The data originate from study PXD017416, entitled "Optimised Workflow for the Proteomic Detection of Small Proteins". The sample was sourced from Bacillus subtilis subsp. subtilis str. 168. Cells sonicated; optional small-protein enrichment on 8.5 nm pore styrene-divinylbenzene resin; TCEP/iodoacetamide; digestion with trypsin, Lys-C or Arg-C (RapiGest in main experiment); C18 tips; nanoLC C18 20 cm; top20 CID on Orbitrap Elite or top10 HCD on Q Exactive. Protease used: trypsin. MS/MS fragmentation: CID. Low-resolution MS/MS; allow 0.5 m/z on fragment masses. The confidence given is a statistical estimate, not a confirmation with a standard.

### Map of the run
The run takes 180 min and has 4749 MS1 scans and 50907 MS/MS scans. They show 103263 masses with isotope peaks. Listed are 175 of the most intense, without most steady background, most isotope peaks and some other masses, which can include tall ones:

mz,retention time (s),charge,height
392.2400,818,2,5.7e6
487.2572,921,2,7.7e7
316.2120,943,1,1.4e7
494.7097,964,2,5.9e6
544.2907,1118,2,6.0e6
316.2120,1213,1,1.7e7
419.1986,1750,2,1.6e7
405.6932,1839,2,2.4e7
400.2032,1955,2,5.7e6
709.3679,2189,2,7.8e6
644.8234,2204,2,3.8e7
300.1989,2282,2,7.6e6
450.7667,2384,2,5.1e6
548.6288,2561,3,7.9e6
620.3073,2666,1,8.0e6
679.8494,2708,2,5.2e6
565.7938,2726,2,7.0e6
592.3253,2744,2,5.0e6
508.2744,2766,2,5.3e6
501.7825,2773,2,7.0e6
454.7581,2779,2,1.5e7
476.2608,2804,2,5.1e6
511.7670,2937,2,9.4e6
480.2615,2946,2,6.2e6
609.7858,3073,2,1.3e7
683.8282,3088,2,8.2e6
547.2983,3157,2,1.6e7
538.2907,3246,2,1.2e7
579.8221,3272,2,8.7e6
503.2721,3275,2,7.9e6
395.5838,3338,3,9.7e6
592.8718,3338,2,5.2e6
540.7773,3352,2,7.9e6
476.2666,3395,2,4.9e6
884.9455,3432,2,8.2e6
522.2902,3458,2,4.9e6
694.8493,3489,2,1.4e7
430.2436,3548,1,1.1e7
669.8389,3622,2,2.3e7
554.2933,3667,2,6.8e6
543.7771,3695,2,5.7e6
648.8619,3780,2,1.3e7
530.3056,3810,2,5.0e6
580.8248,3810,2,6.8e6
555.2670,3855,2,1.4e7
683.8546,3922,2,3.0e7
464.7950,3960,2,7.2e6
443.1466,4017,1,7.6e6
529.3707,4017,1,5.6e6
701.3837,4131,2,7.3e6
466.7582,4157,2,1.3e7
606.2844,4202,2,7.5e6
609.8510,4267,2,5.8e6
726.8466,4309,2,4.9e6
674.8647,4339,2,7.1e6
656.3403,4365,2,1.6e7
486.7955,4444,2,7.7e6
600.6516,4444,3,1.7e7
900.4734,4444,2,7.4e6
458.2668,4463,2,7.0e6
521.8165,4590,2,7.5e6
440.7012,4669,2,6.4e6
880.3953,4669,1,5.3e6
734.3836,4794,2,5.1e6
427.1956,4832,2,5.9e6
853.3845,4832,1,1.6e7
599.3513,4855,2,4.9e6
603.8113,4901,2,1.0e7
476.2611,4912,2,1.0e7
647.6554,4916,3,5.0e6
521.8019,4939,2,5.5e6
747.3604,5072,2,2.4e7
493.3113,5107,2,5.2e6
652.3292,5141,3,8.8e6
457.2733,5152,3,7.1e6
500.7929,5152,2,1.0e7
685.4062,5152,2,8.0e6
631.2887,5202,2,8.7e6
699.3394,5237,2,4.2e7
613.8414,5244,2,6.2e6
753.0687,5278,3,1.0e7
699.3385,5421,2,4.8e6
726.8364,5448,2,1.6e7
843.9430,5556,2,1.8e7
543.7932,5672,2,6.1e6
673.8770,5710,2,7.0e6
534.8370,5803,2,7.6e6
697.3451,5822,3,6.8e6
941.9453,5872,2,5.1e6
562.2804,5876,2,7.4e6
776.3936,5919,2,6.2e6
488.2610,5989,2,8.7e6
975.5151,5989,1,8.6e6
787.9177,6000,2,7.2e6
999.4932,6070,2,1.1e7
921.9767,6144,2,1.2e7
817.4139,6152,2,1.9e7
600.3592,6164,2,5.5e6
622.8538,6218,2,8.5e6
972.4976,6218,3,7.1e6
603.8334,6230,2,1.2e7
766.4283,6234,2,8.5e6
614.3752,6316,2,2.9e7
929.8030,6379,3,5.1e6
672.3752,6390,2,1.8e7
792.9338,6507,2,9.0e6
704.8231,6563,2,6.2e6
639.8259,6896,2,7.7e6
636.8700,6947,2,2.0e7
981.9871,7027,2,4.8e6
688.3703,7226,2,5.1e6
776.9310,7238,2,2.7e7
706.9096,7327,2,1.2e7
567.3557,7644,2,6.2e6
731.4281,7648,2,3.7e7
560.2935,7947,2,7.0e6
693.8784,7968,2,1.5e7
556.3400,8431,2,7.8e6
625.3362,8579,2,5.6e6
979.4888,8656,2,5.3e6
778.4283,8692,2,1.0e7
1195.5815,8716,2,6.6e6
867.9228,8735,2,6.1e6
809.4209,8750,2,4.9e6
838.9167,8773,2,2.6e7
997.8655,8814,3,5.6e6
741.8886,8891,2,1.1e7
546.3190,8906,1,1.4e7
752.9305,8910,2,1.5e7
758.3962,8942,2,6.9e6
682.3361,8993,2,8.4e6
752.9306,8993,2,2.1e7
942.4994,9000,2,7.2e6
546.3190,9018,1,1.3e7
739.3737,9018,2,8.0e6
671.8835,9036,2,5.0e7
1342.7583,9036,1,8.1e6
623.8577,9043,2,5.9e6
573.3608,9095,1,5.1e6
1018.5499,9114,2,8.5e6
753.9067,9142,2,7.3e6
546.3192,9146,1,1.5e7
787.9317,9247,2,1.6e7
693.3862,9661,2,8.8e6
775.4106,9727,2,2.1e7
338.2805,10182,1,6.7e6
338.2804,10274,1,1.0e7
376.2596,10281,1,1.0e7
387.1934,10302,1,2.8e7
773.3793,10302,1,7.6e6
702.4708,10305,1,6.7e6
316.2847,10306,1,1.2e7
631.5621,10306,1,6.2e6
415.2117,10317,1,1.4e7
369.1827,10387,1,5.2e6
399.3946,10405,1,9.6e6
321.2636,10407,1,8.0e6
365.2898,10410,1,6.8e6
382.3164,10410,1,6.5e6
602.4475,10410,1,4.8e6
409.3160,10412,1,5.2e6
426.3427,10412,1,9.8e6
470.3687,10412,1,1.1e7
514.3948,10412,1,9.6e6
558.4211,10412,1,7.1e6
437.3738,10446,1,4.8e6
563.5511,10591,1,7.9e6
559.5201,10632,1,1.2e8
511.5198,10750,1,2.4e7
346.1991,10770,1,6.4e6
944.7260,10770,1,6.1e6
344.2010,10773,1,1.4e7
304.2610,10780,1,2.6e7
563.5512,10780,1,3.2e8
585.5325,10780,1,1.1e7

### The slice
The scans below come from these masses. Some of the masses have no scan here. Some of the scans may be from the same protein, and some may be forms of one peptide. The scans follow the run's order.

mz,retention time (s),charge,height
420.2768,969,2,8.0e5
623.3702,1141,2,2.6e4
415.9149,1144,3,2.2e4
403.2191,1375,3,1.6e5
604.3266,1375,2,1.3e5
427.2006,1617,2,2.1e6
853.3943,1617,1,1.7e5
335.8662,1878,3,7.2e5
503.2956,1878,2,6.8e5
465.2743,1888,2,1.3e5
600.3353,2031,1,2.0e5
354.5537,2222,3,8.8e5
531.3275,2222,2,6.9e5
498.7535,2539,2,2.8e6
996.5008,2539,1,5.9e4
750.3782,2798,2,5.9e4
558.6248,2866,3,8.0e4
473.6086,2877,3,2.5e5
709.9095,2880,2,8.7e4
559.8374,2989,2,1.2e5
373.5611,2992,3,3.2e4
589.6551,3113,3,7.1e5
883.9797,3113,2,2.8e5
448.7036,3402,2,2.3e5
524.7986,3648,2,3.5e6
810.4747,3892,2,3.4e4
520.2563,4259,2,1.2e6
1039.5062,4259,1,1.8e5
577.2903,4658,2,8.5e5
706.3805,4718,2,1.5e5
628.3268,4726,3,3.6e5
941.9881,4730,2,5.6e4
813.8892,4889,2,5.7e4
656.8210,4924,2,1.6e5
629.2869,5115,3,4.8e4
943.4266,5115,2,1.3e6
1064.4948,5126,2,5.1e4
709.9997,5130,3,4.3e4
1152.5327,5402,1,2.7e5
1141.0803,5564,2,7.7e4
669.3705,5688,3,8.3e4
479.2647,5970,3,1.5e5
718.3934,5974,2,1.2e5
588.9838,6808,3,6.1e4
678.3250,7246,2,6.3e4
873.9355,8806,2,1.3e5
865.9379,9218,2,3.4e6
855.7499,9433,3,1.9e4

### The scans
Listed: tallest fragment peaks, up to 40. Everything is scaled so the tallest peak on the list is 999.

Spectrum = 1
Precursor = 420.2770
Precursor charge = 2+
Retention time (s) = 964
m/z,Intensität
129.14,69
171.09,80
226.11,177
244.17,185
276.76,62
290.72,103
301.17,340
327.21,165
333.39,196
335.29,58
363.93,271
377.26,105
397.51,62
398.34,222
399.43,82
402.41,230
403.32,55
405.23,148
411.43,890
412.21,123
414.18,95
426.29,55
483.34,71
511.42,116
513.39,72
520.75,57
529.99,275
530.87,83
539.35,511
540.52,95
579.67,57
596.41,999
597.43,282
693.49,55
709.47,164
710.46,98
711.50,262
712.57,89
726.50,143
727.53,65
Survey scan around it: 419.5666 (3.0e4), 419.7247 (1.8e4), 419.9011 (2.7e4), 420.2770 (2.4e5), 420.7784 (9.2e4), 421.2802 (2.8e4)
Call: IGRVLGPK
Conf.: confident, 99%
Protein: Large ribosomal subunit protein uL1 (rplA, Q06797)
Annotated peaks: 244.17 (y2) | 301.17 (y3) | 414.18 (y4) | 513.39 (y5) | 335.29 (y6^2) | 726.50 (y7) | 363.93 (y7^2) | 171.09 (b2) | 327.21 (b3) | 426.29 (b4) | 539.35 (b5) | 596.41 (b6) | 693.49 (b7) | 129.14 (y1-H2O) | 226.11 (y2-H2O) | 709.47 (y7-NH3) | 411.43 (prec-H2O^2) | 540.52 (b5 isotope) | 597.43 (b6 isotope) | 710.46 (y7-NH3 isotope) | 727.53 (y7 isotope)

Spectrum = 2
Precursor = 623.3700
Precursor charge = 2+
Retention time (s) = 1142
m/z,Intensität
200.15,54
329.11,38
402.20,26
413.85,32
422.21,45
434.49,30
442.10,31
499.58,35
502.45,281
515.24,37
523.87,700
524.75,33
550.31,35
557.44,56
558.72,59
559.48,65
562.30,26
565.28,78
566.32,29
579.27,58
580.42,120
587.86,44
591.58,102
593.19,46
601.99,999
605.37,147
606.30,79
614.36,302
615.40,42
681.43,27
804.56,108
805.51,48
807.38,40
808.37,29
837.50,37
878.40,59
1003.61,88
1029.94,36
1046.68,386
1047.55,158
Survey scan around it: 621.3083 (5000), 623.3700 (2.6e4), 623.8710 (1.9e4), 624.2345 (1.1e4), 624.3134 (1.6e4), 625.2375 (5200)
Call: AKPAAAK(carb)GVYVK
Conf.: fairly confident, 85%
Protein: Large ribosomal subunit protein uL1 (rplA, Q06797)
Annotated peaks: 565.28 (y5) | 807.38 (y7) | 878.40 (y8) | 1046.68 (y10) | 523.87 (y10^2) | 587.86 (y11^2) | 200.15 (b2) | 681.43 (b7) | 837.50 (b9) | 422.21 (b5-NH3) | 614.36 (prec-H2O^2) | 566.32 (y5 isotope) | 1047.55 (y10 isotope)

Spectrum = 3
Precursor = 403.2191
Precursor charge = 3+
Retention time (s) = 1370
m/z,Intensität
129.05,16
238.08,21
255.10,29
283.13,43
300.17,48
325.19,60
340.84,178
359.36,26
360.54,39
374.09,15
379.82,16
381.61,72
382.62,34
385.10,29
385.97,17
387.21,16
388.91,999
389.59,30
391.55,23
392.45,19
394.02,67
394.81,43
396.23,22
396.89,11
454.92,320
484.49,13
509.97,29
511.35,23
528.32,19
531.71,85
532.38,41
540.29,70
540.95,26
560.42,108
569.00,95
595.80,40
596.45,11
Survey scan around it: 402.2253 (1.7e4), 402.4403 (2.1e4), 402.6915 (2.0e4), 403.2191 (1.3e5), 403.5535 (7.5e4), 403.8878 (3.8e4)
Call: AGK(carb)VEYRVDK
Conf.: fairly confident, 85%
Alternative assignments: (carb)-AGKVEYRVDK (doubtful, 5%)
Protein: Large ribosomal subunit protein uL1 (rplA, Q06797)
Annotated peaks (first sequence): 340.84 (y5^2) | 454.92 (y7^2) | 540.29 (y8^2) | 569.00 (y9^2) | 300.17 (b3) | 528.32 (b5)

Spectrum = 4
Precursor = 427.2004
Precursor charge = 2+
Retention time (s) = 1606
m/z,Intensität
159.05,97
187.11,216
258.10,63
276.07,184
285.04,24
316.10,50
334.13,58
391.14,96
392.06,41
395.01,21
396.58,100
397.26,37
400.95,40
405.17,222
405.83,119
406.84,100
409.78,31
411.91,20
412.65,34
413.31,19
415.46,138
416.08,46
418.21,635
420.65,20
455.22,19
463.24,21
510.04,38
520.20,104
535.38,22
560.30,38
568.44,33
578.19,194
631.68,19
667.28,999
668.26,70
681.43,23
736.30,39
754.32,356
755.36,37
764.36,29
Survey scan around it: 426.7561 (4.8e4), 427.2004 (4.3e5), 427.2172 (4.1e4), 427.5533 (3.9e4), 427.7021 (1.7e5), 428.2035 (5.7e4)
Call: VSFEDEK
Conf.: confident, 99%
Protein: Large ribosomal subunit protein uL1 (rplA, Q06797)
Annotated peaks: 276.07 (y2) | 391.14 (y3) | 520.20 (y4) | 667.28 (y5) | 754.32 (y6) | 187.11 (b2) | 334.13 (b3) | 463.24 (b4) | 578.19 (b5) | 258.10 (y2-H2O) | 736.30 (y6-H2O) | 316.10 (b3-H2O) | 560.30 (b5-H2O) | 159.05 (a2) | 418.21 (prec-H2O^2) | 668.26 (y5 isotope) | 755.36 (y6 isotope)

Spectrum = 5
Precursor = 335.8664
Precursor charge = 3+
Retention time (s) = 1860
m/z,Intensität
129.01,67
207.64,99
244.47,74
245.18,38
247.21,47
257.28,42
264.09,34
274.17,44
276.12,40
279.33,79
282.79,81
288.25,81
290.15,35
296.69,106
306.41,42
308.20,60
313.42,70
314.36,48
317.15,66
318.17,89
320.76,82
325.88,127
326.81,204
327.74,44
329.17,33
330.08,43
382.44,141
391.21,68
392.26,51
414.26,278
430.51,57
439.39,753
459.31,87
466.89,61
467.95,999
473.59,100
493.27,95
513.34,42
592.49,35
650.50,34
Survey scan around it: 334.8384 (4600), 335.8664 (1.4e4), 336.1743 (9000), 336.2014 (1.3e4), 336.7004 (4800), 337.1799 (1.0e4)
Call: AGNIHVPIGK
Conf.: confident, 99%
Protein: Large ribosomal subunit protein uL1 (rplA, Q06797)
Annotated peaks: 317.15 (y3) | 414.26 (y4) | 207.64 (y4^2) | 513.34 (y5) | 257.28 (y5^2) | 650.50 (y6) | 325.88 (y6^2) | 382.44 (y7^2) | 439.39 (y8^2) | 467.95 (y9^2) | 129.01 (b2) | 493.27 (b5) | 247.21 (b5^2) | 592.49 (b6) | 296.69 (b6^2)

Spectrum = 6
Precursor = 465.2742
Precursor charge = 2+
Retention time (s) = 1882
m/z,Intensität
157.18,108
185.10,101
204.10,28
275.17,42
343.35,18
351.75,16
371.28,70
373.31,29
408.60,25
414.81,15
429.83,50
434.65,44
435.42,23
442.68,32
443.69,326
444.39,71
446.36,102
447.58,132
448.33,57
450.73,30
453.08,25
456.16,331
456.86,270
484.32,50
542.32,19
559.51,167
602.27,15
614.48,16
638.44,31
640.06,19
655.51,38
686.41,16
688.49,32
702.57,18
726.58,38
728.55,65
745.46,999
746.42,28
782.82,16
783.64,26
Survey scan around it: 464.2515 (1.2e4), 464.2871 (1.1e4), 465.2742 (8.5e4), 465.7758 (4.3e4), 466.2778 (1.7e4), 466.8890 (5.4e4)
Call: AIGEIK(carb)AGK
Conf.: fairly confident, 90%
Protein: Large ribosomal subunit protein uL1 (rplA, Q06797)
Annotated peaks: 204.10 (y2) | 275.17 (y3) | 446.36 (y4) | 559.51 (y5) | 688.49 (y6) | 745.46 (y7) | 373.31 (y7^2) | 429.83 (y8^2) | 185.10 (b2) | 371.28 (b4) | 484.32 (b5) | 655.51 (b6) | 726.58 (b7) | 783.64 (b8) | 728.55 (y7-NH3) | 638.44 (b6-NH3) | 157.18 (a2) | 456.16 (prec-H2O^2) | 746.42 (y7 isotope)

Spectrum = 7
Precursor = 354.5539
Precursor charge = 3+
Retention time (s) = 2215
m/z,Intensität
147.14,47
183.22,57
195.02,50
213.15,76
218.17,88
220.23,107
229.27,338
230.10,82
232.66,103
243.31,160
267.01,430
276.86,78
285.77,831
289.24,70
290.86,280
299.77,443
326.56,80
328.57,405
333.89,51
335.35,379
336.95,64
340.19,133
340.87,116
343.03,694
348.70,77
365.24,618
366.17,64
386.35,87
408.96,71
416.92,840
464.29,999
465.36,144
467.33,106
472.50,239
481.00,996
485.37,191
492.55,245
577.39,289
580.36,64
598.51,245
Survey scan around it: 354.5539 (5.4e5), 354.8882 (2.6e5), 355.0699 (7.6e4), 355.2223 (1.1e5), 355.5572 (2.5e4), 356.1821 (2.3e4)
Call: TQRVLVFAK
Conf.: confident, 99%
Protein: Large ribosomal subunit protein uL1 (rplA, Q06797)
Annotated peaks: 147.14 (y1) | 218.17 (y2) | 365.24 (y3) | 183.22 (y3^2) | 464.29 (y4) | 232.66 (y4^2) | 577.39 (y5) | 289.24 (y5^2) | 416.92 (y7^2) | 481.00 (y8^2) | 386.35 (b3) | 485.37 (b4) | 243.31 (b4^2) | 598.51 (b5) | 299.77 (b5^2) | 213.15 (b2-NH3) | 467.33 (b4-H2O) | 580.36 (b5-H2O) | 290.86 (b5-H2O^2) | 340.19 (b6-H2O^2) | 366.17 (y3 isotope) | 465.36 (y4 isotope)

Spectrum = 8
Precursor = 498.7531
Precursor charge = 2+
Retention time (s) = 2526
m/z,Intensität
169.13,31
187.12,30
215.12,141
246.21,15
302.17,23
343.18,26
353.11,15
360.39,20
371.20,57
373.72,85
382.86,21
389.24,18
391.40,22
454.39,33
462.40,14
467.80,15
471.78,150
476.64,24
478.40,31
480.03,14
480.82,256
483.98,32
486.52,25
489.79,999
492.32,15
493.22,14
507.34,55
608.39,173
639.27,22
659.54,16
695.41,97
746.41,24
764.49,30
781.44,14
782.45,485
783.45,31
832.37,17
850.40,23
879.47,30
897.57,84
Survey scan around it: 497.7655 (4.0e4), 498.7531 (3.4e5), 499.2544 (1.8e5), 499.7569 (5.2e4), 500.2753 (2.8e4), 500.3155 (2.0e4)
Call: VDSSTFNVK
Conf.: confident, 99%
Protein: Large ribosomal subunit protein uL1 (rplA, Q06797)
Annotated peaks: 246.21 (y2) | 507.34 (y4) | 608.39 (y5) | 695.41 (y6) | 782.45 (y7) | 897.57 (y8) | 215.12 (b2) | 302.17 (b3) | 389.24 (b4) | 850.40 (b8) | 343.18 (y3-NH3) | 764.49 (y7-H2O) | 382.86 (y7-H2O^2) | 879.47 (y8-H2O) | 371.20 (b4-H2O) | 832.37 (b8-H2O) | 187.12 (a2) | 489.79 (prec-H2O^2) | 783.45 (y7 isotope)

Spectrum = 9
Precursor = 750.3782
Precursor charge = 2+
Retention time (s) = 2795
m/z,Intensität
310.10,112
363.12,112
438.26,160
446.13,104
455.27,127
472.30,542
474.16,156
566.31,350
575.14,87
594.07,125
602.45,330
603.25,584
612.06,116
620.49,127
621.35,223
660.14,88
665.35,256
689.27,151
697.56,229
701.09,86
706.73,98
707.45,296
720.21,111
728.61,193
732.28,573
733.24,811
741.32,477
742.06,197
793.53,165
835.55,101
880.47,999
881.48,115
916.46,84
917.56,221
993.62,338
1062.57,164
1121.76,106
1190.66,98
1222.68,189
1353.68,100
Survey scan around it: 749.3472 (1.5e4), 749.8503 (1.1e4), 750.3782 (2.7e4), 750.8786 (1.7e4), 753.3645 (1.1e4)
Call: YNTQLSQVQQYK
Conf.: confident, 99%
Protein: Flagellar hook-associated protein 3 (flgL, P96501)
Annotated peaks: 310.10 (y2) | 438.26 (y3) | 566.31 (y4) | 665.35 (y5) | 793.53 (y6) | 880.47 (y7) | 993.62 (y8) | 1121.76 (y9) | 1222.68 (y10) | 612.06 (y10^2) | 620.49 (b5) | 707.45 (b6) | 835.55 (b7) | 1062.57 (b9) | 1190.66 (b10) | 1353.68 (b11) | 602.45 (b5-H2O) | 603.25 (b5-NH3) | 689.27 (b6-H2O) | 916.46 (b8-H2O) | 917.56 (b8-NH3) | 741.32 (prec-H2O^2) | 881.48 (y7 isotope)

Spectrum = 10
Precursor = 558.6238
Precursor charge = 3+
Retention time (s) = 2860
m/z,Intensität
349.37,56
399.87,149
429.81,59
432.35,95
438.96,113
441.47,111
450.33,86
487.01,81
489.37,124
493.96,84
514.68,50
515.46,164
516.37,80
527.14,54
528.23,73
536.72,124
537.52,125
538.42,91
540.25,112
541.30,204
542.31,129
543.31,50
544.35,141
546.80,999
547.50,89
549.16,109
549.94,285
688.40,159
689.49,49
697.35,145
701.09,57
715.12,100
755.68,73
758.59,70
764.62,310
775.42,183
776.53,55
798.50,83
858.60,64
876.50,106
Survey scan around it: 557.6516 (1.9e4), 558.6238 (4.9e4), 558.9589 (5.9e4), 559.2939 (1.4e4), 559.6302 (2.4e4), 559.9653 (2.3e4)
Call: TGDRPGITTSQQWVK
Conf.: confident, 99%
Protein: Ribosome biogenesis GTPase A (rbgA, O31743)
Annotated peaks: 432.35 (y3) | 688.40 (y5) | 775.42 (y6) | 876.50 (y7) | 438.96 (y7^2) | 489.37 (y8^2) | 701.09 (y12^2) | 758.59 (y13^2) | 527.14 (b5) | 697.35 (b7) | 349.37 (b7^2) | 798.50 (b8) | 399.87 (b8^2) | 450.33 (b9^2) | 493.96 (b10^2) | 715.12 (b13^2) | 764.62 (b14^2) | 429.81 (y7-H2O^2) | 441.47 (b9-H2O^2) | 689.49 (y5 isotope) | 776.53 (y6 isotope)

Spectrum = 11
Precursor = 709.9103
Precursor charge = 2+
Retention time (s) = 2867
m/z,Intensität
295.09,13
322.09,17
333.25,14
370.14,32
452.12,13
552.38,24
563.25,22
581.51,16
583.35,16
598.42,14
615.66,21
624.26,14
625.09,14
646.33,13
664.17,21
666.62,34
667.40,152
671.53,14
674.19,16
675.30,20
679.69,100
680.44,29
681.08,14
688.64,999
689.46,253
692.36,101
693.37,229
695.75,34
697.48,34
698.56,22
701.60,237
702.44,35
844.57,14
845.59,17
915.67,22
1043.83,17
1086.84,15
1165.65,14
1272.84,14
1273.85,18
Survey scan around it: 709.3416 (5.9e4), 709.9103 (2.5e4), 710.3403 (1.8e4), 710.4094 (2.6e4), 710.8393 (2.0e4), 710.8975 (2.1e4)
Call: TQRVLVFAK(carb)GEK
Conf.: doubtful, 35%
Protein: Large ribosomal subunit protein uL1 (rplA, Q06797), if the peptide is right
Annotated peaks: 697.48 (b6) | 915.67 (b8)

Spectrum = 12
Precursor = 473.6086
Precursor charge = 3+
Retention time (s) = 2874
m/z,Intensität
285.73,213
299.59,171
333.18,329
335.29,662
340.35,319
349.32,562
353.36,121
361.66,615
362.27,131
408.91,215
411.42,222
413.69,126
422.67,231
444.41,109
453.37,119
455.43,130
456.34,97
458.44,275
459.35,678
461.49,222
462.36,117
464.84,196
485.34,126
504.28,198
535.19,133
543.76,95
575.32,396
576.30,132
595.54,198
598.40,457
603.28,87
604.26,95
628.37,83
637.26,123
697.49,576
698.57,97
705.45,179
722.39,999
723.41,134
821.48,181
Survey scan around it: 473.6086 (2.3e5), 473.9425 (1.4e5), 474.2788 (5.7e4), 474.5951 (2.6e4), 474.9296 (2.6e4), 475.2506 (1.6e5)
Compared with scan 7, this peptide measures about 357.16 Da heavier. The peaks in common include scan 7's b4 and b5. Moved by the same mass, divided by the ion's charge: that scan's y1 to 504.28 (y4 here), y2 to 575.32 (y5 here), y3 to 722.39 (y6 here), y3^2 to 361.66 (y6^2 here), y4 to 821.48 (y7 here).
Call: TQRVLVFAK(carb)GEK
Conf.: fairly confident, 90%
Protein: Large ribosomal subunit protein uL1 (rplA, Q06797)
Annotated peaks: 333.18 (y3) | 504.28 (y4) | 575.32 (y5) | 722.39 (y6) | 361.66 (y6^2) | 821.48 (y7) | 411.42 (y7^2) | 595.54 (y10^2) | 485.34 (b4) | 598.40 (b5) | 697.49 (b6) | 349.32 (b6^2) | 422.67 (b7^2) | 458.44 (b8^2) | 543.76 (b9^2) | 340.35 (b6-H2O^2) | 576.30 (y5 isotope) | 698.57 (b6 isotope) | 723.41 (y6 isotope)

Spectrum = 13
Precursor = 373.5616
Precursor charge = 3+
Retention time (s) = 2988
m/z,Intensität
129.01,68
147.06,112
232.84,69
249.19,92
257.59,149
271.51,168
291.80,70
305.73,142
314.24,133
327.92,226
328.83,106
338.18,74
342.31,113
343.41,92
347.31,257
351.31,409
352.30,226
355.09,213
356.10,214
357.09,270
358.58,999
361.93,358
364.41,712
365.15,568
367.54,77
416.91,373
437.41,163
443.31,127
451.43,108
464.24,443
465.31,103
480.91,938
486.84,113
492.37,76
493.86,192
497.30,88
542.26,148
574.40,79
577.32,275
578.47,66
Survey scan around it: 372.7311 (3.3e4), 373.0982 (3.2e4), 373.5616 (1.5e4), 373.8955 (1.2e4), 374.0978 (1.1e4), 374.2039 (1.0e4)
Relative to scan 7, this peptide measures about 57.02 Da heavier. Shared peaks include scan 7's y1, y3, y4, y4^2, y5, y7^2 and y8^2. Moved by the same mass: that scan's b4 to 542.26.
Call: (cam)-TQRVLVFAK
Conf.: fairly confident, 85%
Protein: Large ribosomal subunit protein uL1 (rplA, Q06797)
Annotated peaks: 147.06 (y1) | 365.15 (y3) | 464.24 (y4) | 232.84 (y4^2) | 577.32 (y5) | 416.91 (y7^2) | 480.91 (y8^2) | 542.26 (b4) | 451.43 (b7^2) | 486.84 (b8^2) | 129.01 (y1-H2O) | 367.54 (prec-H2O^3) | 465.31 (y4 isotope) | 578.47 (y5 isotope)

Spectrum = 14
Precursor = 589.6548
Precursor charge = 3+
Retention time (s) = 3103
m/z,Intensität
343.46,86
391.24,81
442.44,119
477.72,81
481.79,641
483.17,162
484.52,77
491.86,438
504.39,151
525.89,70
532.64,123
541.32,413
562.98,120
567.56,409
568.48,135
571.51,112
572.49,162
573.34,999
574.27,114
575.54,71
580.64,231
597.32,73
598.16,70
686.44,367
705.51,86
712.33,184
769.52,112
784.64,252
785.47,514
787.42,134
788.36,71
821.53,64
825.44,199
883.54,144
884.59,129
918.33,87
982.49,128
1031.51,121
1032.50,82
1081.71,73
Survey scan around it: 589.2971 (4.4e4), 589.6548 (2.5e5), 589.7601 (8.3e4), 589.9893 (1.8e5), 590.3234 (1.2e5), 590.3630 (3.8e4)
Call: NDQQIRGAVVLPNGTGK
Conf.: fairly confident, 90%
Protein: Large ribosomal subunit protein uL1 (rplA, Q06797)
Annotated peaks: 573.34 (y6) | 686.44 (y7) | 785.47 (y8) | 705.51 (y14^2) | 769.52 (y15^2) | 883.54 (b8) | 442.44 (b8^2) | 982.49 (b9) | 491.86 (b9^2) | 1081.71 (b10) | 541.32 (b10^2) | 574.27 (y6 isotope)

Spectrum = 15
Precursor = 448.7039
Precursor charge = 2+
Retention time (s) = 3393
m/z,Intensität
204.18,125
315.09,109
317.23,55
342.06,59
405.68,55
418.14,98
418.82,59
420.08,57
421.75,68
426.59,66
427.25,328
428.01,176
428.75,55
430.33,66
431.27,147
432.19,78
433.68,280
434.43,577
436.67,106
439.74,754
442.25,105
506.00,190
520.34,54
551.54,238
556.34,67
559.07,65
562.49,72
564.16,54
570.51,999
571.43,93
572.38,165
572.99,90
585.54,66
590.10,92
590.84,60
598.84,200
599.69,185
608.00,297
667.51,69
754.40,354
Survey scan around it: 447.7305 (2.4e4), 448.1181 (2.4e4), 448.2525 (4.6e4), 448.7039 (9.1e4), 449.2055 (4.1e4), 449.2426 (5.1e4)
Against scan 4, this peptide measures about 43.01 Da heavier. Shared peaks include scan 4's y4, y5 and y6.
Call: (carb)-VSFEDEK
Conf.: leaning, 65%
Protein: Large ribosomal subunit protein uL1 (rplA, Q06797), if the peptide is right
Annotated peaks: 520.34 (y4) | 667.51 (y5) | 754.40 (y6) | 439.74 (prec-H2O^2)

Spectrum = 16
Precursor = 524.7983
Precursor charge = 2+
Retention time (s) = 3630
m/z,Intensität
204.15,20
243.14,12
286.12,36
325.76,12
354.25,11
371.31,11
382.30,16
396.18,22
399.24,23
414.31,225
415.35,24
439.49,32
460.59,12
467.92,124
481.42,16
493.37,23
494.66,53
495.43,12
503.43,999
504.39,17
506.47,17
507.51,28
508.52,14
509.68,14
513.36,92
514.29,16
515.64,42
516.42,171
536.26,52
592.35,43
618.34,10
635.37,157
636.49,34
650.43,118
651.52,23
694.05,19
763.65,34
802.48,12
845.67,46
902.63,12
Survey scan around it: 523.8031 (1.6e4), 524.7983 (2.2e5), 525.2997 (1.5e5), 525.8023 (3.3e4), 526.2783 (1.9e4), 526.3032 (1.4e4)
Compared with scan 5, this peptide measures about 43.00 Da heavier. Shared peaks include that scan's y4, y5, y6, y8^2 and y9^2. Shifted by that mass: that scan's b5 to 536.26, b6 to 635.37.
Call: (carb)-AGNIHVPIGK
Conf.: fairly confident, 85%
Protein: Large ribosomal subunit protein uL1 (rplA, Q06797)
Annotated peaks: 204.15 (y2) | 414.31 (y4) | 513.36 (y5) | 650.43 (y6) | 763.65 (y7) | 439.49 (y8^2) | 467.92 (y9^2) | 286.12 (b3) | 399.24 (b4) | 536.26 (b5) | 635.37 (b6) | 845.67 (b8) | 415.35 (y4 isotope) | 514.29 (y5 isotope) | 636.49 (b6 isotope) | 651.52 (y6 isotope)

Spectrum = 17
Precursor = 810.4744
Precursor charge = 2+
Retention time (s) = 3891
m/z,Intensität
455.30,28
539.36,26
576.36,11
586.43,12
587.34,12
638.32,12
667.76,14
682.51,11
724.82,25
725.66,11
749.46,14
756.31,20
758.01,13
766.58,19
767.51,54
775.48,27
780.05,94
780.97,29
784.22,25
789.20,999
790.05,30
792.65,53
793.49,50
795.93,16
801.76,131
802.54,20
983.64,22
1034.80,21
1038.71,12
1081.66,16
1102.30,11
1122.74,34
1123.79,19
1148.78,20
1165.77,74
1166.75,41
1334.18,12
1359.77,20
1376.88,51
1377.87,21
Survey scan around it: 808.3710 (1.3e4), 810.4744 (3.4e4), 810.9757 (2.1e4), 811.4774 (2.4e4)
Call: IGRVLGPK(carb)GLMPNPK
Conf.: doubtful, 30%
Alternative assignments: (carb)-IGRVLGPKGLMPNPK (doubtful, 5%)
Protein: Large ribosomal subunit protein uL1 (rplA, Q06797), if the peptide is right
Annotated peaks (first sequence): 455.30 (y4) | 539.36 (b5) | 1034.80 (b10) | 1165.77 (b11) | 1376.88 (b13) | 801.76 (prec-H2O^2) | 1166.75 (b11 isotope) | 1377.87 (b13 isotope)

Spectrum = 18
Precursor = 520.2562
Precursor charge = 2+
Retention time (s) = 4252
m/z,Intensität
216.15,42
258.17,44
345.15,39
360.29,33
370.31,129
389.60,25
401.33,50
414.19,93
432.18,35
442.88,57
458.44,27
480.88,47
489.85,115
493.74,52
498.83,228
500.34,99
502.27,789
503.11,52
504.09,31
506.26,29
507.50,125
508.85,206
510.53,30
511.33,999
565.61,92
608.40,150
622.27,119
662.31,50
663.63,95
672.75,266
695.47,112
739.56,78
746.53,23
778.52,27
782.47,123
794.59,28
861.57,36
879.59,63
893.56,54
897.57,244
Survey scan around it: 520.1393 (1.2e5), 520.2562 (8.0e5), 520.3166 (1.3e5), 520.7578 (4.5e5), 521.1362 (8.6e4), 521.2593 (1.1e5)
Against scan 8, this peptide measures about 43.01 Da heavier. The peaks in common include that scan's y4, y5, y6, y7 and y8. Shifted by that mass: that scan's b2 to 258.17, b3 to 345.15, b4 to 432.18, b8 to 893.56.
Call: (carb)-VDSSTFNVK
Conf.: fairly confident, 85%
Protein: Large ribosomal subunit protein uL1 (rplA, Q06797)
Annotated peaks: 360.29 (y3) | 507.50 (y4) | 608.40 (y5) | 695.47 (y6) | 782.47 (y7) | 897.57 (y8) | 258.17 (b2) | 345.15 (b3) | 432.18 (b4) | 893.56 (b8) | 879.59 (y8-H2O) | 414.19 (b4-H2O) | 662.31 (b6-H2O) | 511.33 (prec-H2O^2)

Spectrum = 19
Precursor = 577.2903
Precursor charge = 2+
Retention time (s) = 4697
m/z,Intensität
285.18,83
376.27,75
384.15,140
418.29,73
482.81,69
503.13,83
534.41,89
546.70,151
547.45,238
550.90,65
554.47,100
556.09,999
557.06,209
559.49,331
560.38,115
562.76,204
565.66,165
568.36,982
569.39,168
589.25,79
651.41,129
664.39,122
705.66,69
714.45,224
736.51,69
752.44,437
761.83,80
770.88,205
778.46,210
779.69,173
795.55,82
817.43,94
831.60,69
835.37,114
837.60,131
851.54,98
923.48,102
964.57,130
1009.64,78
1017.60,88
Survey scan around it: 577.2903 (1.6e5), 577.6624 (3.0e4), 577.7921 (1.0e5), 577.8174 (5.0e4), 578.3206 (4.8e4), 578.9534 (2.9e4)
Call: (carb)-TGTVTFEVEK
Conf.: leaning, 80%
Protein: Large ribosomal subunit protein uL1 (rplA, Q06797), if the peptide is right
Annotated peaks: 651.41 (y5) | 752.44 (y6) | 851.54 (y7) | 1009.64 (y9) | 503.13 (b5) | 285.18 (b3-H2O) | 384.15 (b4-H2O) | 568.36 (prec-H2O^2)

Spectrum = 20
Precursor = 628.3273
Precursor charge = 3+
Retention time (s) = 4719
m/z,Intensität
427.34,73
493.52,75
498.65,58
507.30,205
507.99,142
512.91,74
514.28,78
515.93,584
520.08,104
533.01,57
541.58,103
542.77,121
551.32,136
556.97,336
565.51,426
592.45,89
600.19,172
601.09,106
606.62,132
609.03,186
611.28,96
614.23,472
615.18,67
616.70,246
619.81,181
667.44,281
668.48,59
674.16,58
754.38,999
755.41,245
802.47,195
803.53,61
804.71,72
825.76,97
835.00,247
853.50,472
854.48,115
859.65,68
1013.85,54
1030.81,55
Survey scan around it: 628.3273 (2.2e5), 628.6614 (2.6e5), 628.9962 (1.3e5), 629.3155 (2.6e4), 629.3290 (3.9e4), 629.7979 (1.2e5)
Compared with scan 4, the neutral mass is about 1029.57 Da heavier. Shared peaks include that scan's y4, y5 and y6.
Call: AGNIHVPIGK(carb)VSFEDEK
Conf.: fairly confident, 90%
Protein: Large ribosomal subunit protein uL1 (rplA, Q06797)
Annotated peaks: 520.08 (y4) | 667.44 (y5) | 754.38 (y6) | 853.50 (y7) | 427.34 (y7^2) | 512.91 (y8^2) | 541.58 (y9^2) | 493.52 (b5) | 592.45 (b6) | 802.47 (b8) | 859.65 (b9) | 1030.81 (b10) | 515.93 (b10^2) | 565.51 (b11^2) | 609.03 (b12^2) | 804.71 (b15^2) | 668.48 (y5 isotope) | 755.41 (y6 isotope) | 803.53 (b8 isotope) | 854.48 (y7 isotope)

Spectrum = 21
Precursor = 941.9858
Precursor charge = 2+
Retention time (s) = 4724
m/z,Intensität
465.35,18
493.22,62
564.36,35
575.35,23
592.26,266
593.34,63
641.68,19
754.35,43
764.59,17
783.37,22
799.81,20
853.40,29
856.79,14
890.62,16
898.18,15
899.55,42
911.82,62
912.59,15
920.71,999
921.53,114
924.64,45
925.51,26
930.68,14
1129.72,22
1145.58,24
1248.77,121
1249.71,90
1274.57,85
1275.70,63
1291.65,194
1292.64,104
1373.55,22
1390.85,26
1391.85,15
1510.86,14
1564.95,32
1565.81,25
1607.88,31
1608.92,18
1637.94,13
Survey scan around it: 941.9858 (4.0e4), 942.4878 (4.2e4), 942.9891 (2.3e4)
Call: AGNIHVPIGK(carb)VSFEDEK
Conf.: doubtful, 35%
Protein: Large ribosomal subunit protein uL1 (rplA, Q06797), if the peptide is right
Annotated peaks: 754.35 (y6) | 853.40 (y7) | 1291.65 (y11) | 1390.85 (y12) | 493.22 (b5) | 592.26 (b6) | 1129.72 (b11) | 1607.88 (b15) | 1274.57 (y11-NH3) | 575.35 (b6-NH3) | 564.36 (a6) | 593.34 (b6 isotope) | 1275.70 (y11-NH3 isotope) | 1292.64 (y11 isotope) | 1391.85 (y12 isotope) | 1608.92 (b15 isotope)

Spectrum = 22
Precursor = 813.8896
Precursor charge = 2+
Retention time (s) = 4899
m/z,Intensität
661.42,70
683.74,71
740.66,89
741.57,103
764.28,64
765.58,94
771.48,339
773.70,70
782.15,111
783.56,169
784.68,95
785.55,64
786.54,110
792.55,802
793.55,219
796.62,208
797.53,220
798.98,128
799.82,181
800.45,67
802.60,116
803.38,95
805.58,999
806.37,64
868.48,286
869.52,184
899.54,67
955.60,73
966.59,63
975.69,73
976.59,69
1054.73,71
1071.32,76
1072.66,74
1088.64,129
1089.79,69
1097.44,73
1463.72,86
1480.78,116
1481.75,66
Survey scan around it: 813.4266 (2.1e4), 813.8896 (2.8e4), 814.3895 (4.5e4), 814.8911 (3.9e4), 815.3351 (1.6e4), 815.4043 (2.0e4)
Call: (carb)-RGC(cam)LMSGGLINYDK
Conf.: leaning, 80%
Protein: Ribosome biogenesis GTPase A (rbgA, O31743), if the peptide is right
Annotated peaks: 765.58 (y6) | 966.59 (y9) | 661.42 (b5) | 975.69 (b9) | 1088.64 (b10) | 1480.78 (b13) | 1463.72 (b13-NH3) | 1089.79 (b10 isotope) | 1481.75 (b13 isotope)

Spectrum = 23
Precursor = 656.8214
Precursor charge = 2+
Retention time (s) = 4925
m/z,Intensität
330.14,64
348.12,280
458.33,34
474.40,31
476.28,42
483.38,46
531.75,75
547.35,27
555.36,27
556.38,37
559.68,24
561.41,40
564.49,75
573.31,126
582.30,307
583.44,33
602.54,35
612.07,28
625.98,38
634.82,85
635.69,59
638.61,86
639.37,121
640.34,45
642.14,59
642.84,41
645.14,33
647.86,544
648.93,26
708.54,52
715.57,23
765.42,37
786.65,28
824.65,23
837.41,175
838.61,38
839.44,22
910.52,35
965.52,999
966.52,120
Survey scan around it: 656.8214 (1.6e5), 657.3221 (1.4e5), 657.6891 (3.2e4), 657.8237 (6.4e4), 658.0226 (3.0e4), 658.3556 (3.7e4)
Call: FGRLSFEQPTM
Conf.: confident, 99%
Protein: Ribosome biogenesis GTPase A (rbgA, O31743)
Annotated peaks: 348.12 (y3) | 476.28 (y4) | 474.40 (b4) | 561.41 (b5) | 708.54 (b6) | 837.41 (b7) | 965.52 (b8) | 582.30 (b10^2) | 330.14 (y3-H2O) | 458.33 (y4-H2O) | 573.31 (b10-H2O^2) | 647.86 (prec-H2O^2) | 838.61 (b7 isotope) | 966.52 (b8 isotope)

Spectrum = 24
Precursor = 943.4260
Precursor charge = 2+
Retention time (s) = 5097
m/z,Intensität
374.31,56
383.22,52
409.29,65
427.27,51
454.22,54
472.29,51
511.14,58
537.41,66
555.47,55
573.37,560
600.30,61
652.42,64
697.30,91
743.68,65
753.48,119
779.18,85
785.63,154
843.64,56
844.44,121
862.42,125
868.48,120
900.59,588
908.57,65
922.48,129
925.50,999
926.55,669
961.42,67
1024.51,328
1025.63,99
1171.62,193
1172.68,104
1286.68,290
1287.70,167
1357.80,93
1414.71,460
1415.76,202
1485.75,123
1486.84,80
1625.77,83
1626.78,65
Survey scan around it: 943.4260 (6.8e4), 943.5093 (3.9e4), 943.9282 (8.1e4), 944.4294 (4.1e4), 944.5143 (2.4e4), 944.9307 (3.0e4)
Call: EAEAAGADFVGDTDYINK
Conf.: confident, 99%
Protein: Large ribosomal subunit protein uL1 (rplA, Q06797)
Annotated peaks: 374.31 (y3) | 537.41 (y4) | 652.42 (y5) | 753.48 (y6) | 868.48 (y7) | 925.50 (y8) | 1024.51 (y9) | 1171.62 (y10) | 1286.68 (y11) | 1357.80 (y12) | 1414.71 (y13) | 1485.75 (y14) | 743.68 (y14^2) | 779.18 (y15^2) | 843.64 (y16^2) | 472.29 (b5) | 600.30 (b7) | 862.42 (b9) | 961.42 (b10) | 1625.77 (b16) | 908.57 (y8-NH3) | 383.22 (b4-H2O) | 454.22 (b5-H2O) | 511.14 (b6-H2O) | 697.30 (b8-H2O) | 844.44 (b9-H2O) | 926.55 (y8 isotope) | 1025.63 (y9 isotope) | 1172.68 (y10 isotope) | 1287.70 (y11 isotope) | 1415.76 (y13 isotope) | 1486.84 (y14 isotope) | 1626.78 (b16 isotope)

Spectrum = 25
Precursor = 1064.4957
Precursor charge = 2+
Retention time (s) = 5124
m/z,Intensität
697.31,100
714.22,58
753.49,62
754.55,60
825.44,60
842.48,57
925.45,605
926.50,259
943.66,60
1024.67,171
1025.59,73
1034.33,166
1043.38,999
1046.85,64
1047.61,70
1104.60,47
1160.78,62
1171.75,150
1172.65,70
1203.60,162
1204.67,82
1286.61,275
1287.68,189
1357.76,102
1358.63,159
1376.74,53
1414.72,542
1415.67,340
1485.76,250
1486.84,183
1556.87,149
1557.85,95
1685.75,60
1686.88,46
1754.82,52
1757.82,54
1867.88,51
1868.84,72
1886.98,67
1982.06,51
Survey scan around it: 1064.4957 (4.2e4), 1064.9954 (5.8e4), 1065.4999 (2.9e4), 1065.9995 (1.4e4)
Compared with scan 24, the neutral mass is about 242.14 Da heavier. The peaks in common include scan 24's y8, y9, y10, y11, y12, y13 and y14. Shifted by that mass: scan 24's b7 to 842.48 (b9 here), b9 to 1104.60 (b11 here), b10 to 1203.60 (b12 here).
Call: AK(carb)EAEAAGADFVGDTDYINK
Conf.: leaning, 65%
Alternative assignments: (carb)-AKEAEAAGADFVGDTDYINK (doubtful, 20%)
Protein: Large ribosomal subunit protein uL1 (rplA, Q06797)
Annotated peaks (first sequence): 925.45 (y8) | 1024.67 (y9) | 1171.75 (y10) | 1286.61 (y11) | 1357.76 (y12) | 1414.72 (y13) | 1485.76 (y14) | 1556.87 (y15) | 1685.75 (y16) | 943.66 (y18^2) | 842.48 (b9) | 1104.60 (b11) | 1203.60 (b12) | 1754.82 (b17) | 1982.06 (b19) | 1868.84 (y18-NH3) | 697.31 (b7-NH3) | 825.44 (b9-NH3) | 1358.63 (b14-NH3) | 926.50 (y8 isotope) | 1025.59 (y9 isotope) | 1172.65 (y10 isotope) | 1204.67 (b12 isotope) | 1287.68 (y11 isotope) | 1415.67 (y13 isotope) | 1486.84 (y14 isotope) | 1557.85 (y15 isotope) | 1686.88 (y16 isotope)

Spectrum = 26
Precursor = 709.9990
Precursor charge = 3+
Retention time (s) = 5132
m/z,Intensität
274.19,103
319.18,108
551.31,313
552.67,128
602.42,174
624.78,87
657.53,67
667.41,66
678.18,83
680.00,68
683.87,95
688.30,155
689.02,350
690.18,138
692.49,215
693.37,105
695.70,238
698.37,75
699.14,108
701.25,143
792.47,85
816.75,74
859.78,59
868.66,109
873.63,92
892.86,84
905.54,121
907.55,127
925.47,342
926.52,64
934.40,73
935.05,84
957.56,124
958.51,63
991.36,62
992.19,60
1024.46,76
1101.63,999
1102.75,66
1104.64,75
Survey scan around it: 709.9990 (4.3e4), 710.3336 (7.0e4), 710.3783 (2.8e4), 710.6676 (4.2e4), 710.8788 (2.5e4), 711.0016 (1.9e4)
Call: (carb)-AKEAEAAGADFVGDTDYINK
Conf.: doubtful, 30%
Protein: Large ribosomal subunit protein uL1 (rplA, Q06797), if the peptide is right
Annotated peaks: 868.66 (y7) | 925.47 (y8) | 1024.46 (y9) | 957.56 (b10) | 1104.64 (b11) | 552.67 (b11^2) | 602.42 (b12^2) | 688.30 (b14^2) | 991.36 (b19^2) | 907.55 (y8-H2O) | 699.14 (y13-H2O^2) | 926.52 (y8 isotope) | 958.51 (b10 isotope)

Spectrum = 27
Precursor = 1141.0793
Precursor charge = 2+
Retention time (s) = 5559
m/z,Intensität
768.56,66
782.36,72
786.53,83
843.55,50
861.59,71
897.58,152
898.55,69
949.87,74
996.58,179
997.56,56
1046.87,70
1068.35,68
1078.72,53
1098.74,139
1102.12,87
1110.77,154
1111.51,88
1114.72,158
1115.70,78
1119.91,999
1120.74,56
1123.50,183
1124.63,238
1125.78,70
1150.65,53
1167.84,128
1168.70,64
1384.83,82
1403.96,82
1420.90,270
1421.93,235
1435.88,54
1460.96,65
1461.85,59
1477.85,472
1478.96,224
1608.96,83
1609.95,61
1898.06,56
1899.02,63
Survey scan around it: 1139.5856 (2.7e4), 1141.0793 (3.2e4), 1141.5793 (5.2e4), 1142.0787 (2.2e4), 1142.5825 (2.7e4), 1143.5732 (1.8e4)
Call: NVAVTSTMGPGVK(carb)VDSSTFNVK
Conf.: tentative, 40%
Protein: Large ribosomal subunit protein uL1 (rplA, Q06797), if the peptide is right
Annotated peaks: 897.58 (y8) | 996.58 (y9) | 1167.84 (y10) | 1420.90 (y13) | 1477.85 (y14) | 1608.96 (y15) | 1898.06 (y18) | 949.87 (y18^2) | 861.59 (b9) | 1114.72 (b12) | 1384.83 (b14) | 1068.35 (b21^2) | 1150.65 (y10-NH3) | 1460.96 (y14-NH3) | 786.53 (b8-H2O) | 843.55 (b9-H2O) | 898.55 (y8 isotope) | 1115.70 (b12 isotope) | 1168.70 (y10 isotope) | 1421.93 (y13 isotope) | 1461.85 (y14-NH3 isotope) | 1478.96 (y14 isotope) | 1609.95 (y15 isotope) | 1899.02 (y18 isotope)

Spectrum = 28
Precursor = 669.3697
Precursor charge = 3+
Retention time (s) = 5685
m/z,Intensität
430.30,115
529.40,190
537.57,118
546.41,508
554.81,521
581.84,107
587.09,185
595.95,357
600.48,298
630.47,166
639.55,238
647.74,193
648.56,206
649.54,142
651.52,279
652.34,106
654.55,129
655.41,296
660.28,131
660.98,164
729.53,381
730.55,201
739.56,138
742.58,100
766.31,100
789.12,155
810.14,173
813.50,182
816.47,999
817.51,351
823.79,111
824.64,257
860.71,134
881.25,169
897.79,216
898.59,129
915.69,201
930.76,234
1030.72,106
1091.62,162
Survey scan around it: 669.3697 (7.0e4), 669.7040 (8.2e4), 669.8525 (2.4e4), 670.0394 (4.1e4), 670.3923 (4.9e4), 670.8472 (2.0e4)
Call: (carb)-LVDRSKAYDVSEAVALVK
Conf.: leaning, 70%
Alternative assignments: LVDRSK(carb)AYDVSEAVALVK (doubtful, 20%)
Protein: Large ribosomal subunit protein uL1 (rplA, Q06797)
Annotated peaks (first sequence): 430.30 (y4) | 529.40 (y5) | 600.48 (y6) | 729.53 (y7) | 816.47 (y8) | 915.69 (y9) | 1030.72 (y10) | 742.58 (b6) | 813.50 (b7) | 1091.62 (b9) | 546.41 (b9^2) | 595.95 (b10^2) | 639.55 (b11^2) | 739.56 (b13^2) | 789.12 (b14^2) | 824.64 (b15^2) | 881.25 (b16^2) | 930.76 (b17^2) | 537.57 (b9-H2O^2) | 630.47 (b11-H2O^2) | 730.55 (y7 isotope) | 817.51 (y8 isotope)

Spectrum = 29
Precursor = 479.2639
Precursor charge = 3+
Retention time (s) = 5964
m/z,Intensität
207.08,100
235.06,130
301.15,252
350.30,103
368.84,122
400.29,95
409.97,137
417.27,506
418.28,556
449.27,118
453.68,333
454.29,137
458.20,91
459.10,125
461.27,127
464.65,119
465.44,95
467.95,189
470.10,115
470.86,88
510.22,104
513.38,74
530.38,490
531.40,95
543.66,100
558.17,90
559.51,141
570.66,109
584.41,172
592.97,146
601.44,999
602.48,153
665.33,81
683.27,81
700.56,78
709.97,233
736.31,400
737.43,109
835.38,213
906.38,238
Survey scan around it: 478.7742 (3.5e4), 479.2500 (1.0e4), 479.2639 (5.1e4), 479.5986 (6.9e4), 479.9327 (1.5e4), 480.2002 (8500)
Call: AYDVSEAVALVK(carb)K
Conf.: fairly confident, 90%
Protein: Large ribosomal subunit protein uL1 (rplA, Q06797)
Annotated peaks: 417.27 (y3) | 530.38 (y4) | 601.44 (y5) | 700.56 (y6) | 235.06 (b2) | 449.27 (b4) | 665.33 (b6) | 736.31 (b7) | 368.84 (b7^2) | 835.38 (b8) | 418.28 (b8^2) | 906.38 (b9) | 453.68 (b9^2) | 510.22 (b10^2) | 400.29 (y3-NH3) | 513.38 (y4-NH3) | 584.41 (y5-NH3) | 207.08 (a2) | 531.40 (y4 isotope) | 602.48 (y5 isotope) | 737.43 (b7 isotope)

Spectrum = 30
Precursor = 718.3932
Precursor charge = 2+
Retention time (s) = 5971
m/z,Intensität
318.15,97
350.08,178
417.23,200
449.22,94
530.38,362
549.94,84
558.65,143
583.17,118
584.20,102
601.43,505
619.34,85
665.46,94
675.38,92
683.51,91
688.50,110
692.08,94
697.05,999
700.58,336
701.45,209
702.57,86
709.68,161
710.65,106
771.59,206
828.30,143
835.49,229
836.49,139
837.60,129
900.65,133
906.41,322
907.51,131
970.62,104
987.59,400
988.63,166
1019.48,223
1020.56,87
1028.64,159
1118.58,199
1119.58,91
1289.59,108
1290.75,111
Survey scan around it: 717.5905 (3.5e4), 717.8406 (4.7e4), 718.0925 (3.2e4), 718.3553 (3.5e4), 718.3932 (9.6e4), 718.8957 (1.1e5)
The same neutral mass as scan 29, in a different charge state and at about the same time. Shared peaks include that scan's b4, b6, b8, b9, y3, y4, y5 and y6.
Call: AYDVSEAVALVK(carb)K
Conf.: fairly confident, 90%
Protein: Large ribosomal subunit protein uL1 (rplA, Q06797)
Annotated peaks: 318.15 (y2) | 417.23 (y3) | 530.38 (y4) | 601.43 (y5) | 700.58 (y6) | 771.59 (y7) | 900.65 (y8) | 987.59 (y9) | 350.08 (b3) | 449.22 (b4) | 665.46 (b6) | 835.49 (b8) | 906.41 (b9) | 1019.48 (b10) | 1118.58 (b11) | 1289.59 (b12) | 970.62 (y9-NH3) | 709.68 (prec-H2O^2) | 836.49 (b8 isotope) | 907.51 (b9 isotope) | 988.63 (y9 isotope) | 1020.56 (b10 isotope) | 1119.58 (b11 isotope)

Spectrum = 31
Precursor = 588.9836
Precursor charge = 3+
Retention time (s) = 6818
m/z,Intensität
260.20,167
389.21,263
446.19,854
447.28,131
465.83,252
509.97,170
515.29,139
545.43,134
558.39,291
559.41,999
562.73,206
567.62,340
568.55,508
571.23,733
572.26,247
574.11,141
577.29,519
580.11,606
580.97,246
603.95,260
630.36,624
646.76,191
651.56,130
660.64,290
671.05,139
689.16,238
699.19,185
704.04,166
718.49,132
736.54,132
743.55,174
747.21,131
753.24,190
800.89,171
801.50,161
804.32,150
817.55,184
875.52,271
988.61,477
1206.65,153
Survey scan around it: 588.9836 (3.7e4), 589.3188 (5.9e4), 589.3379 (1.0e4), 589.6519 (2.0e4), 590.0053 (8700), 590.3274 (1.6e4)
Call: TGTVTFEVEK(carb)AIGEIK
Conf.: fairly confident, 90%
Protein: Large ribosomal subunit protein uL1 (rplA, Q06797)
Annotated peaks: 389.21 (y3) | 446.19 (y4) | 559.41 (y5) | 630.36 (y6) | 801.50 (y7) | 465.83 (y8^2) | 515.29 (y9^2) | 580.11 (y10^2) | 704.04 (y12^2) | 804.32 (y14^2) | 568.55 (b10^2) | 1206.65 (b11) | 603.95 (b11^2) | 660.64 (b12^2) | 689.16 (b13^2) | 651.56 (b12-H2O^2) | 800.89 (b15-H2O^2) | 260.20 (y2 or b3) | 753.24 (b14^2 or y13^2) | 447.28 (y4 isotope)

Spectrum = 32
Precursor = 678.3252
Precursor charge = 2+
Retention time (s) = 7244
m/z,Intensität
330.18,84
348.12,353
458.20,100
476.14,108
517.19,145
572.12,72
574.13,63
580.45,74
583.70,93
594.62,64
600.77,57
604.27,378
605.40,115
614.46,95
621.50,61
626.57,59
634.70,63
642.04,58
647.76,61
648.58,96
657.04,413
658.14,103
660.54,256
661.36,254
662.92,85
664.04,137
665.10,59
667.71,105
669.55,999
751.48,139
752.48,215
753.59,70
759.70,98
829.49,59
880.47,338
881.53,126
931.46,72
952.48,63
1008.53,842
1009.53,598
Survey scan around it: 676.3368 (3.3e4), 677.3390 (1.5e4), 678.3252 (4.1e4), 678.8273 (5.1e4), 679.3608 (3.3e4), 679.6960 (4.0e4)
Against scan 23, the neutral mass is about 43.01 Da heavier. Recurring here: that scan's y3 and y4. Moved by the same mass: that scan's b4 to 517.19, b5 to 604.27, b6 to 751.48, b7 to 880.47, b8 to 1008.53.
Call: (carb)-FGRLSFEQPTM
Conf.: fairly confident, 85%
Protein: Ribosome biogenesis GTPase A (rbgA, O31743)
Annotated peaks: 348.12 (y3) | 476.14 (y4) | 752.48 (y6) | 952.48 (y8) | 583.70 (y10^2) | 517.19 (b4) | 604.27 (b5) | 751.48 (b6) | 880.47 (b7) | 1008.53 (b8) | 330.18 (y3-H2O) | 458.20 (y4-H2O) | 669.55 (prec-H2O^2) | 753.59 (y6 isotope) | 881.53 (b7 isotope) | 1009.53 (b8 isotope)

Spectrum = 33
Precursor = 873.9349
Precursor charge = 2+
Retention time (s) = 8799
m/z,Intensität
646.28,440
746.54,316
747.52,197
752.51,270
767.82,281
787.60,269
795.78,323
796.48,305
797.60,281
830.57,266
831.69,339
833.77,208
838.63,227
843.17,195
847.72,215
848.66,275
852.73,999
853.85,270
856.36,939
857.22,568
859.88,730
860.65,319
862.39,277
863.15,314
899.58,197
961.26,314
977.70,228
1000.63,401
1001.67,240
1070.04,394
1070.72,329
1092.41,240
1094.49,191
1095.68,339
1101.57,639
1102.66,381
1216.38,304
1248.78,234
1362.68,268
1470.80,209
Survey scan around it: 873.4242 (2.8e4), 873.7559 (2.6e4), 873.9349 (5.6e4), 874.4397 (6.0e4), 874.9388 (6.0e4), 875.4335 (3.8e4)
Call: (carb)-LVENFTTM(ox)YDTILK
Conf.: fairly confident, 85%
Protein: Large ribosomal subunit protein uL1 (rplA, Q06797)
Annotated peaks: 752.51 (y6) | 899.58 (y7) | 1000.63 (y8) | 1101.57 (y9) | 1248.78 (y10) | 1362.68 (y11) | 746.54 (y12^2) | 646.28 (b5) | 848.66 (b7) | 830.57 (b7-H2O) | 977.70 (b8-H2O) | 1470.80 (b12-NH3) | 1001.67 (y8 isotope) | 1102.66 (y9 isotope)

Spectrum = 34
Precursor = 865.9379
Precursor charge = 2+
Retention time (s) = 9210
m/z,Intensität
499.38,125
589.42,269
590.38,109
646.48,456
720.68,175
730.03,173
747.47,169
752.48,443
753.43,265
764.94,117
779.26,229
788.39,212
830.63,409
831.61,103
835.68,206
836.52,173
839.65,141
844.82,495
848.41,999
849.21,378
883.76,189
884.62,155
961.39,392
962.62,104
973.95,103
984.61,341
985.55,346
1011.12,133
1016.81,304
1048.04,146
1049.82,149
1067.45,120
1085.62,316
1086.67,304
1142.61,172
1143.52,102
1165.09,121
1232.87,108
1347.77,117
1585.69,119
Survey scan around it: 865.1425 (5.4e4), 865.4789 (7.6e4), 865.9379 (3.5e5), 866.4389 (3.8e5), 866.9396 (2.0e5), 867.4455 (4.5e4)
Compared with scan 33, this peptide measures about 15.99 Da lighter. Shared peaks include that scan's b5, b7 and y6. Shifted by that mass: scan 33's y8 to 984.61, y9 to 1085.62, y10 to 1232.87.
Call: (carb)-LVENFTTMYDTILK
Conf.: fairly confident, 90%
Protein: Large ribosomal subunit protein uL1 (rplA, Q06797)
Annotated peaks: 589.42 (y5) | 752.48 (y6) | 984.61 (y8) | 1085.62 (y9) | 1232.87 (y10) | 499.38 (b4) | 646.48 (b5) | 747.47 (b6) | 848.41 (b7) | 1142.61 (b9) | 590.38 (y5 isotope) | 753.43 (y6 isotope) | 849.21 (b7 isotope) | 1143.52 (b9 isotope)

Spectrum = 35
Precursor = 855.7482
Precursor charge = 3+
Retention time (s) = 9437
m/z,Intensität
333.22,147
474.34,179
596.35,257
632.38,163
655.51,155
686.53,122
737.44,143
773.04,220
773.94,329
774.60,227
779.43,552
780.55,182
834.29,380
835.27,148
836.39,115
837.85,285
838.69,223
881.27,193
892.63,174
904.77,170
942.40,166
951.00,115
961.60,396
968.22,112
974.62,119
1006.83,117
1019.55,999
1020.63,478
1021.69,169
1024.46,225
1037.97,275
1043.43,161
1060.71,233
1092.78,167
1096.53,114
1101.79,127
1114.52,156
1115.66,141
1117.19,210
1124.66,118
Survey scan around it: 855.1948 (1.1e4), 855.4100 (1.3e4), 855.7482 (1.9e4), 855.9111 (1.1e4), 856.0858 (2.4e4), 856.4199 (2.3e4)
Call: (carb)-ERYGLDEIPEDIAELFDAIGEK
Conf.: doubtful, 25%
Protein: Ribosome biogenesis GTPase A (rbgA, O31743), if the peptide is right
Annotated peaks: 333.22 (y3) | 632.38 (y6) | 779.43 (y7) | 892.63 (y8) | 1092.78 (y10) | 773.94 (y14^2) | 1037.97 (y19^2) | 1019.55 (b8) | 737.44 (b12^2) | 773.04 (b13^2) | 837.85 (b14^2) | 1060.71 (b18^2) | 1117.19 (b19^2) | 474.34 (b3-H2O) | 780.55 (y7 isotope) | 1020.63 (b8 isotope)

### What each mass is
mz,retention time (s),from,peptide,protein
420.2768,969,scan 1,IGRVLGPK,rplA
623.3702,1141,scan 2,AKPAAAK(carb)GVYVK,rplA
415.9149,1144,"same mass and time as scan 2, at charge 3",AKPAAAK(carb)GVYVK,rplA
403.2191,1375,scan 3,AGK(carb)VEYRVDK (site uncertain),rplA
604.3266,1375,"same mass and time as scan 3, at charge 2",AGK(carb)VEYRVDK (site uncertain),rplA
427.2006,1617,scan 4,VSFEDEK,rplA
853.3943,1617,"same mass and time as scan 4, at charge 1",VSFEDEK,rplA
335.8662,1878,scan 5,AGNIHVPIGK,rplA
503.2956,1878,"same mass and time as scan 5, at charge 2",AGNIHVPIGK,rplA
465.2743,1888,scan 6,AIGEIK(carb)AGK,rplA
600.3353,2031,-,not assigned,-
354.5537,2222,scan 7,TQRVLVFAK,rplA
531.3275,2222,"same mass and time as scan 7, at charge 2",TQRVLVFAK,rplA
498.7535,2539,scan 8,VDSSTFNVK,rplA
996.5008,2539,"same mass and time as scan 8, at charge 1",VDSSTFNVK,rplA
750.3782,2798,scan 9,YNTQLSQVQQYK,flgL
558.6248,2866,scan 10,TGDRPGITTSQQWVK,rbgA
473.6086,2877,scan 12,TQRVLVFAK(carb)GEK,rplA
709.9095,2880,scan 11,TQRVLVFAK(carb)GEK (only a guess),"rplA, if the peptide is right"
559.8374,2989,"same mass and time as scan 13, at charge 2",(cam)-TQRVLVFAK,rplA
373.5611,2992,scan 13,(cam)-TQRVLVFAK,rplA
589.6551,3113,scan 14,NDQQIRGAVVLPNGTGK,rplA
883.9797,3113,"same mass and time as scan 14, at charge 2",NDQQIRGAVVLPNGTGK,rplA
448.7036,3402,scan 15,(carb)-VSFEDEK (uncertain),"rplA, if the peptide is right"
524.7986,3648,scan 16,(carb)-AGNIHVPIGK,rplA
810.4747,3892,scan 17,IGRVLGPK(carb)GLMPNPK (only a guess),"rplA, if the peptide is right"
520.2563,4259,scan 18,(carb)-VDSSTFNVK,rplA
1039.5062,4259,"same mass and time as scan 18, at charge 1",(carb)-VDSSTFNVK,rplA
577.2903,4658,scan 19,(carb)-TGTVTFEVEK (uncertain),"rplA, if the peptide is right"
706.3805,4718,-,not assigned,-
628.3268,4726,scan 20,AGNIHVPIGK(carb)VSFEDEK,rplA
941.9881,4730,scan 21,AGNIHVPIGK(carb)VSFEDEK (only a guess),"rplA, if the peptide is right"
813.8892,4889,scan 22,(carb)-RGC(cam)LMSGGLINYDK (uncertain),"rbgA, if the peptide is right"
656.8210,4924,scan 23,FGRLSFEQPTM,rbgA
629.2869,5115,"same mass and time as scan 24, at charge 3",EAEAAGADFVGDTDYINK,rplA
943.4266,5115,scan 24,EAEAAGADFVGDTDYINK,rplA
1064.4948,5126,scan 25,AK(carb)EAEAAGADFVGDTDYINK (site uncertain),rplA
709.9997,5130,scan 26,(carb)-AKEAEAAGADFVGDTDYINK (only a guess),"rplA, if the peptide is right"
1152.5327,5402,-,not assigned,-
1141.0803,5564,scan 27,NVAVTSTMGPGVK(carb)VDSSTFNVK (only a guess),"rplA, if the peptide is right"
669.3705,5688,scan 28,(carb)-LVDRSKAYDVSEAVALVK (site uncertain),rplA
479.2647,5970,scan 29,AYDVSEAVALVK(carb)K,rplA
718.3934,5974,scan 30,AYDVSEAVALVK(carb)K,rplA
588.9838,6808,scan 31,TGTVTFEVEK(carb)AIGEIK,rplA
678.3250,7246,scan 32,(carb)-FGRLSFEQPTM,rbgA
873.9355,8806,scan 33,(carb)-LVENFTTM(ox)YDTILK,rplA
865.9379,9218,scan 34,(carb)-LVENFTTMYDTILK,rplA
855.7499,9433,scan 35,(carb)-ERYGLDEIPEDIAELFDAIGEK (only a guess),"rbgA, if the peptide is right"

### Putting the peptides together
- Scans 1, 2, 3, 4, 5, 6, 7, 8, 12, 13, 14, 16, 18, 20, 24, 25, 28, 29, 30, 31, 33 and 34: 17 peptides of Large ribosomal subunit protein uL1 (rplA, Q06797). These scans cover residues 14-32, 55-103, 127-134, 142-210 and 224-232 of its 232 residues. Scans 11, 15, 17, 19, 21, 26 and 27 may belong here too.
- Scans 10, 23 and 32: 2 peptides of Ribosome biogenesis GTPase A (rbgA, O31743). These scans cover residues 148-162 and 272-282 of its 282 residues. Scans 22 and 35 may belong here too.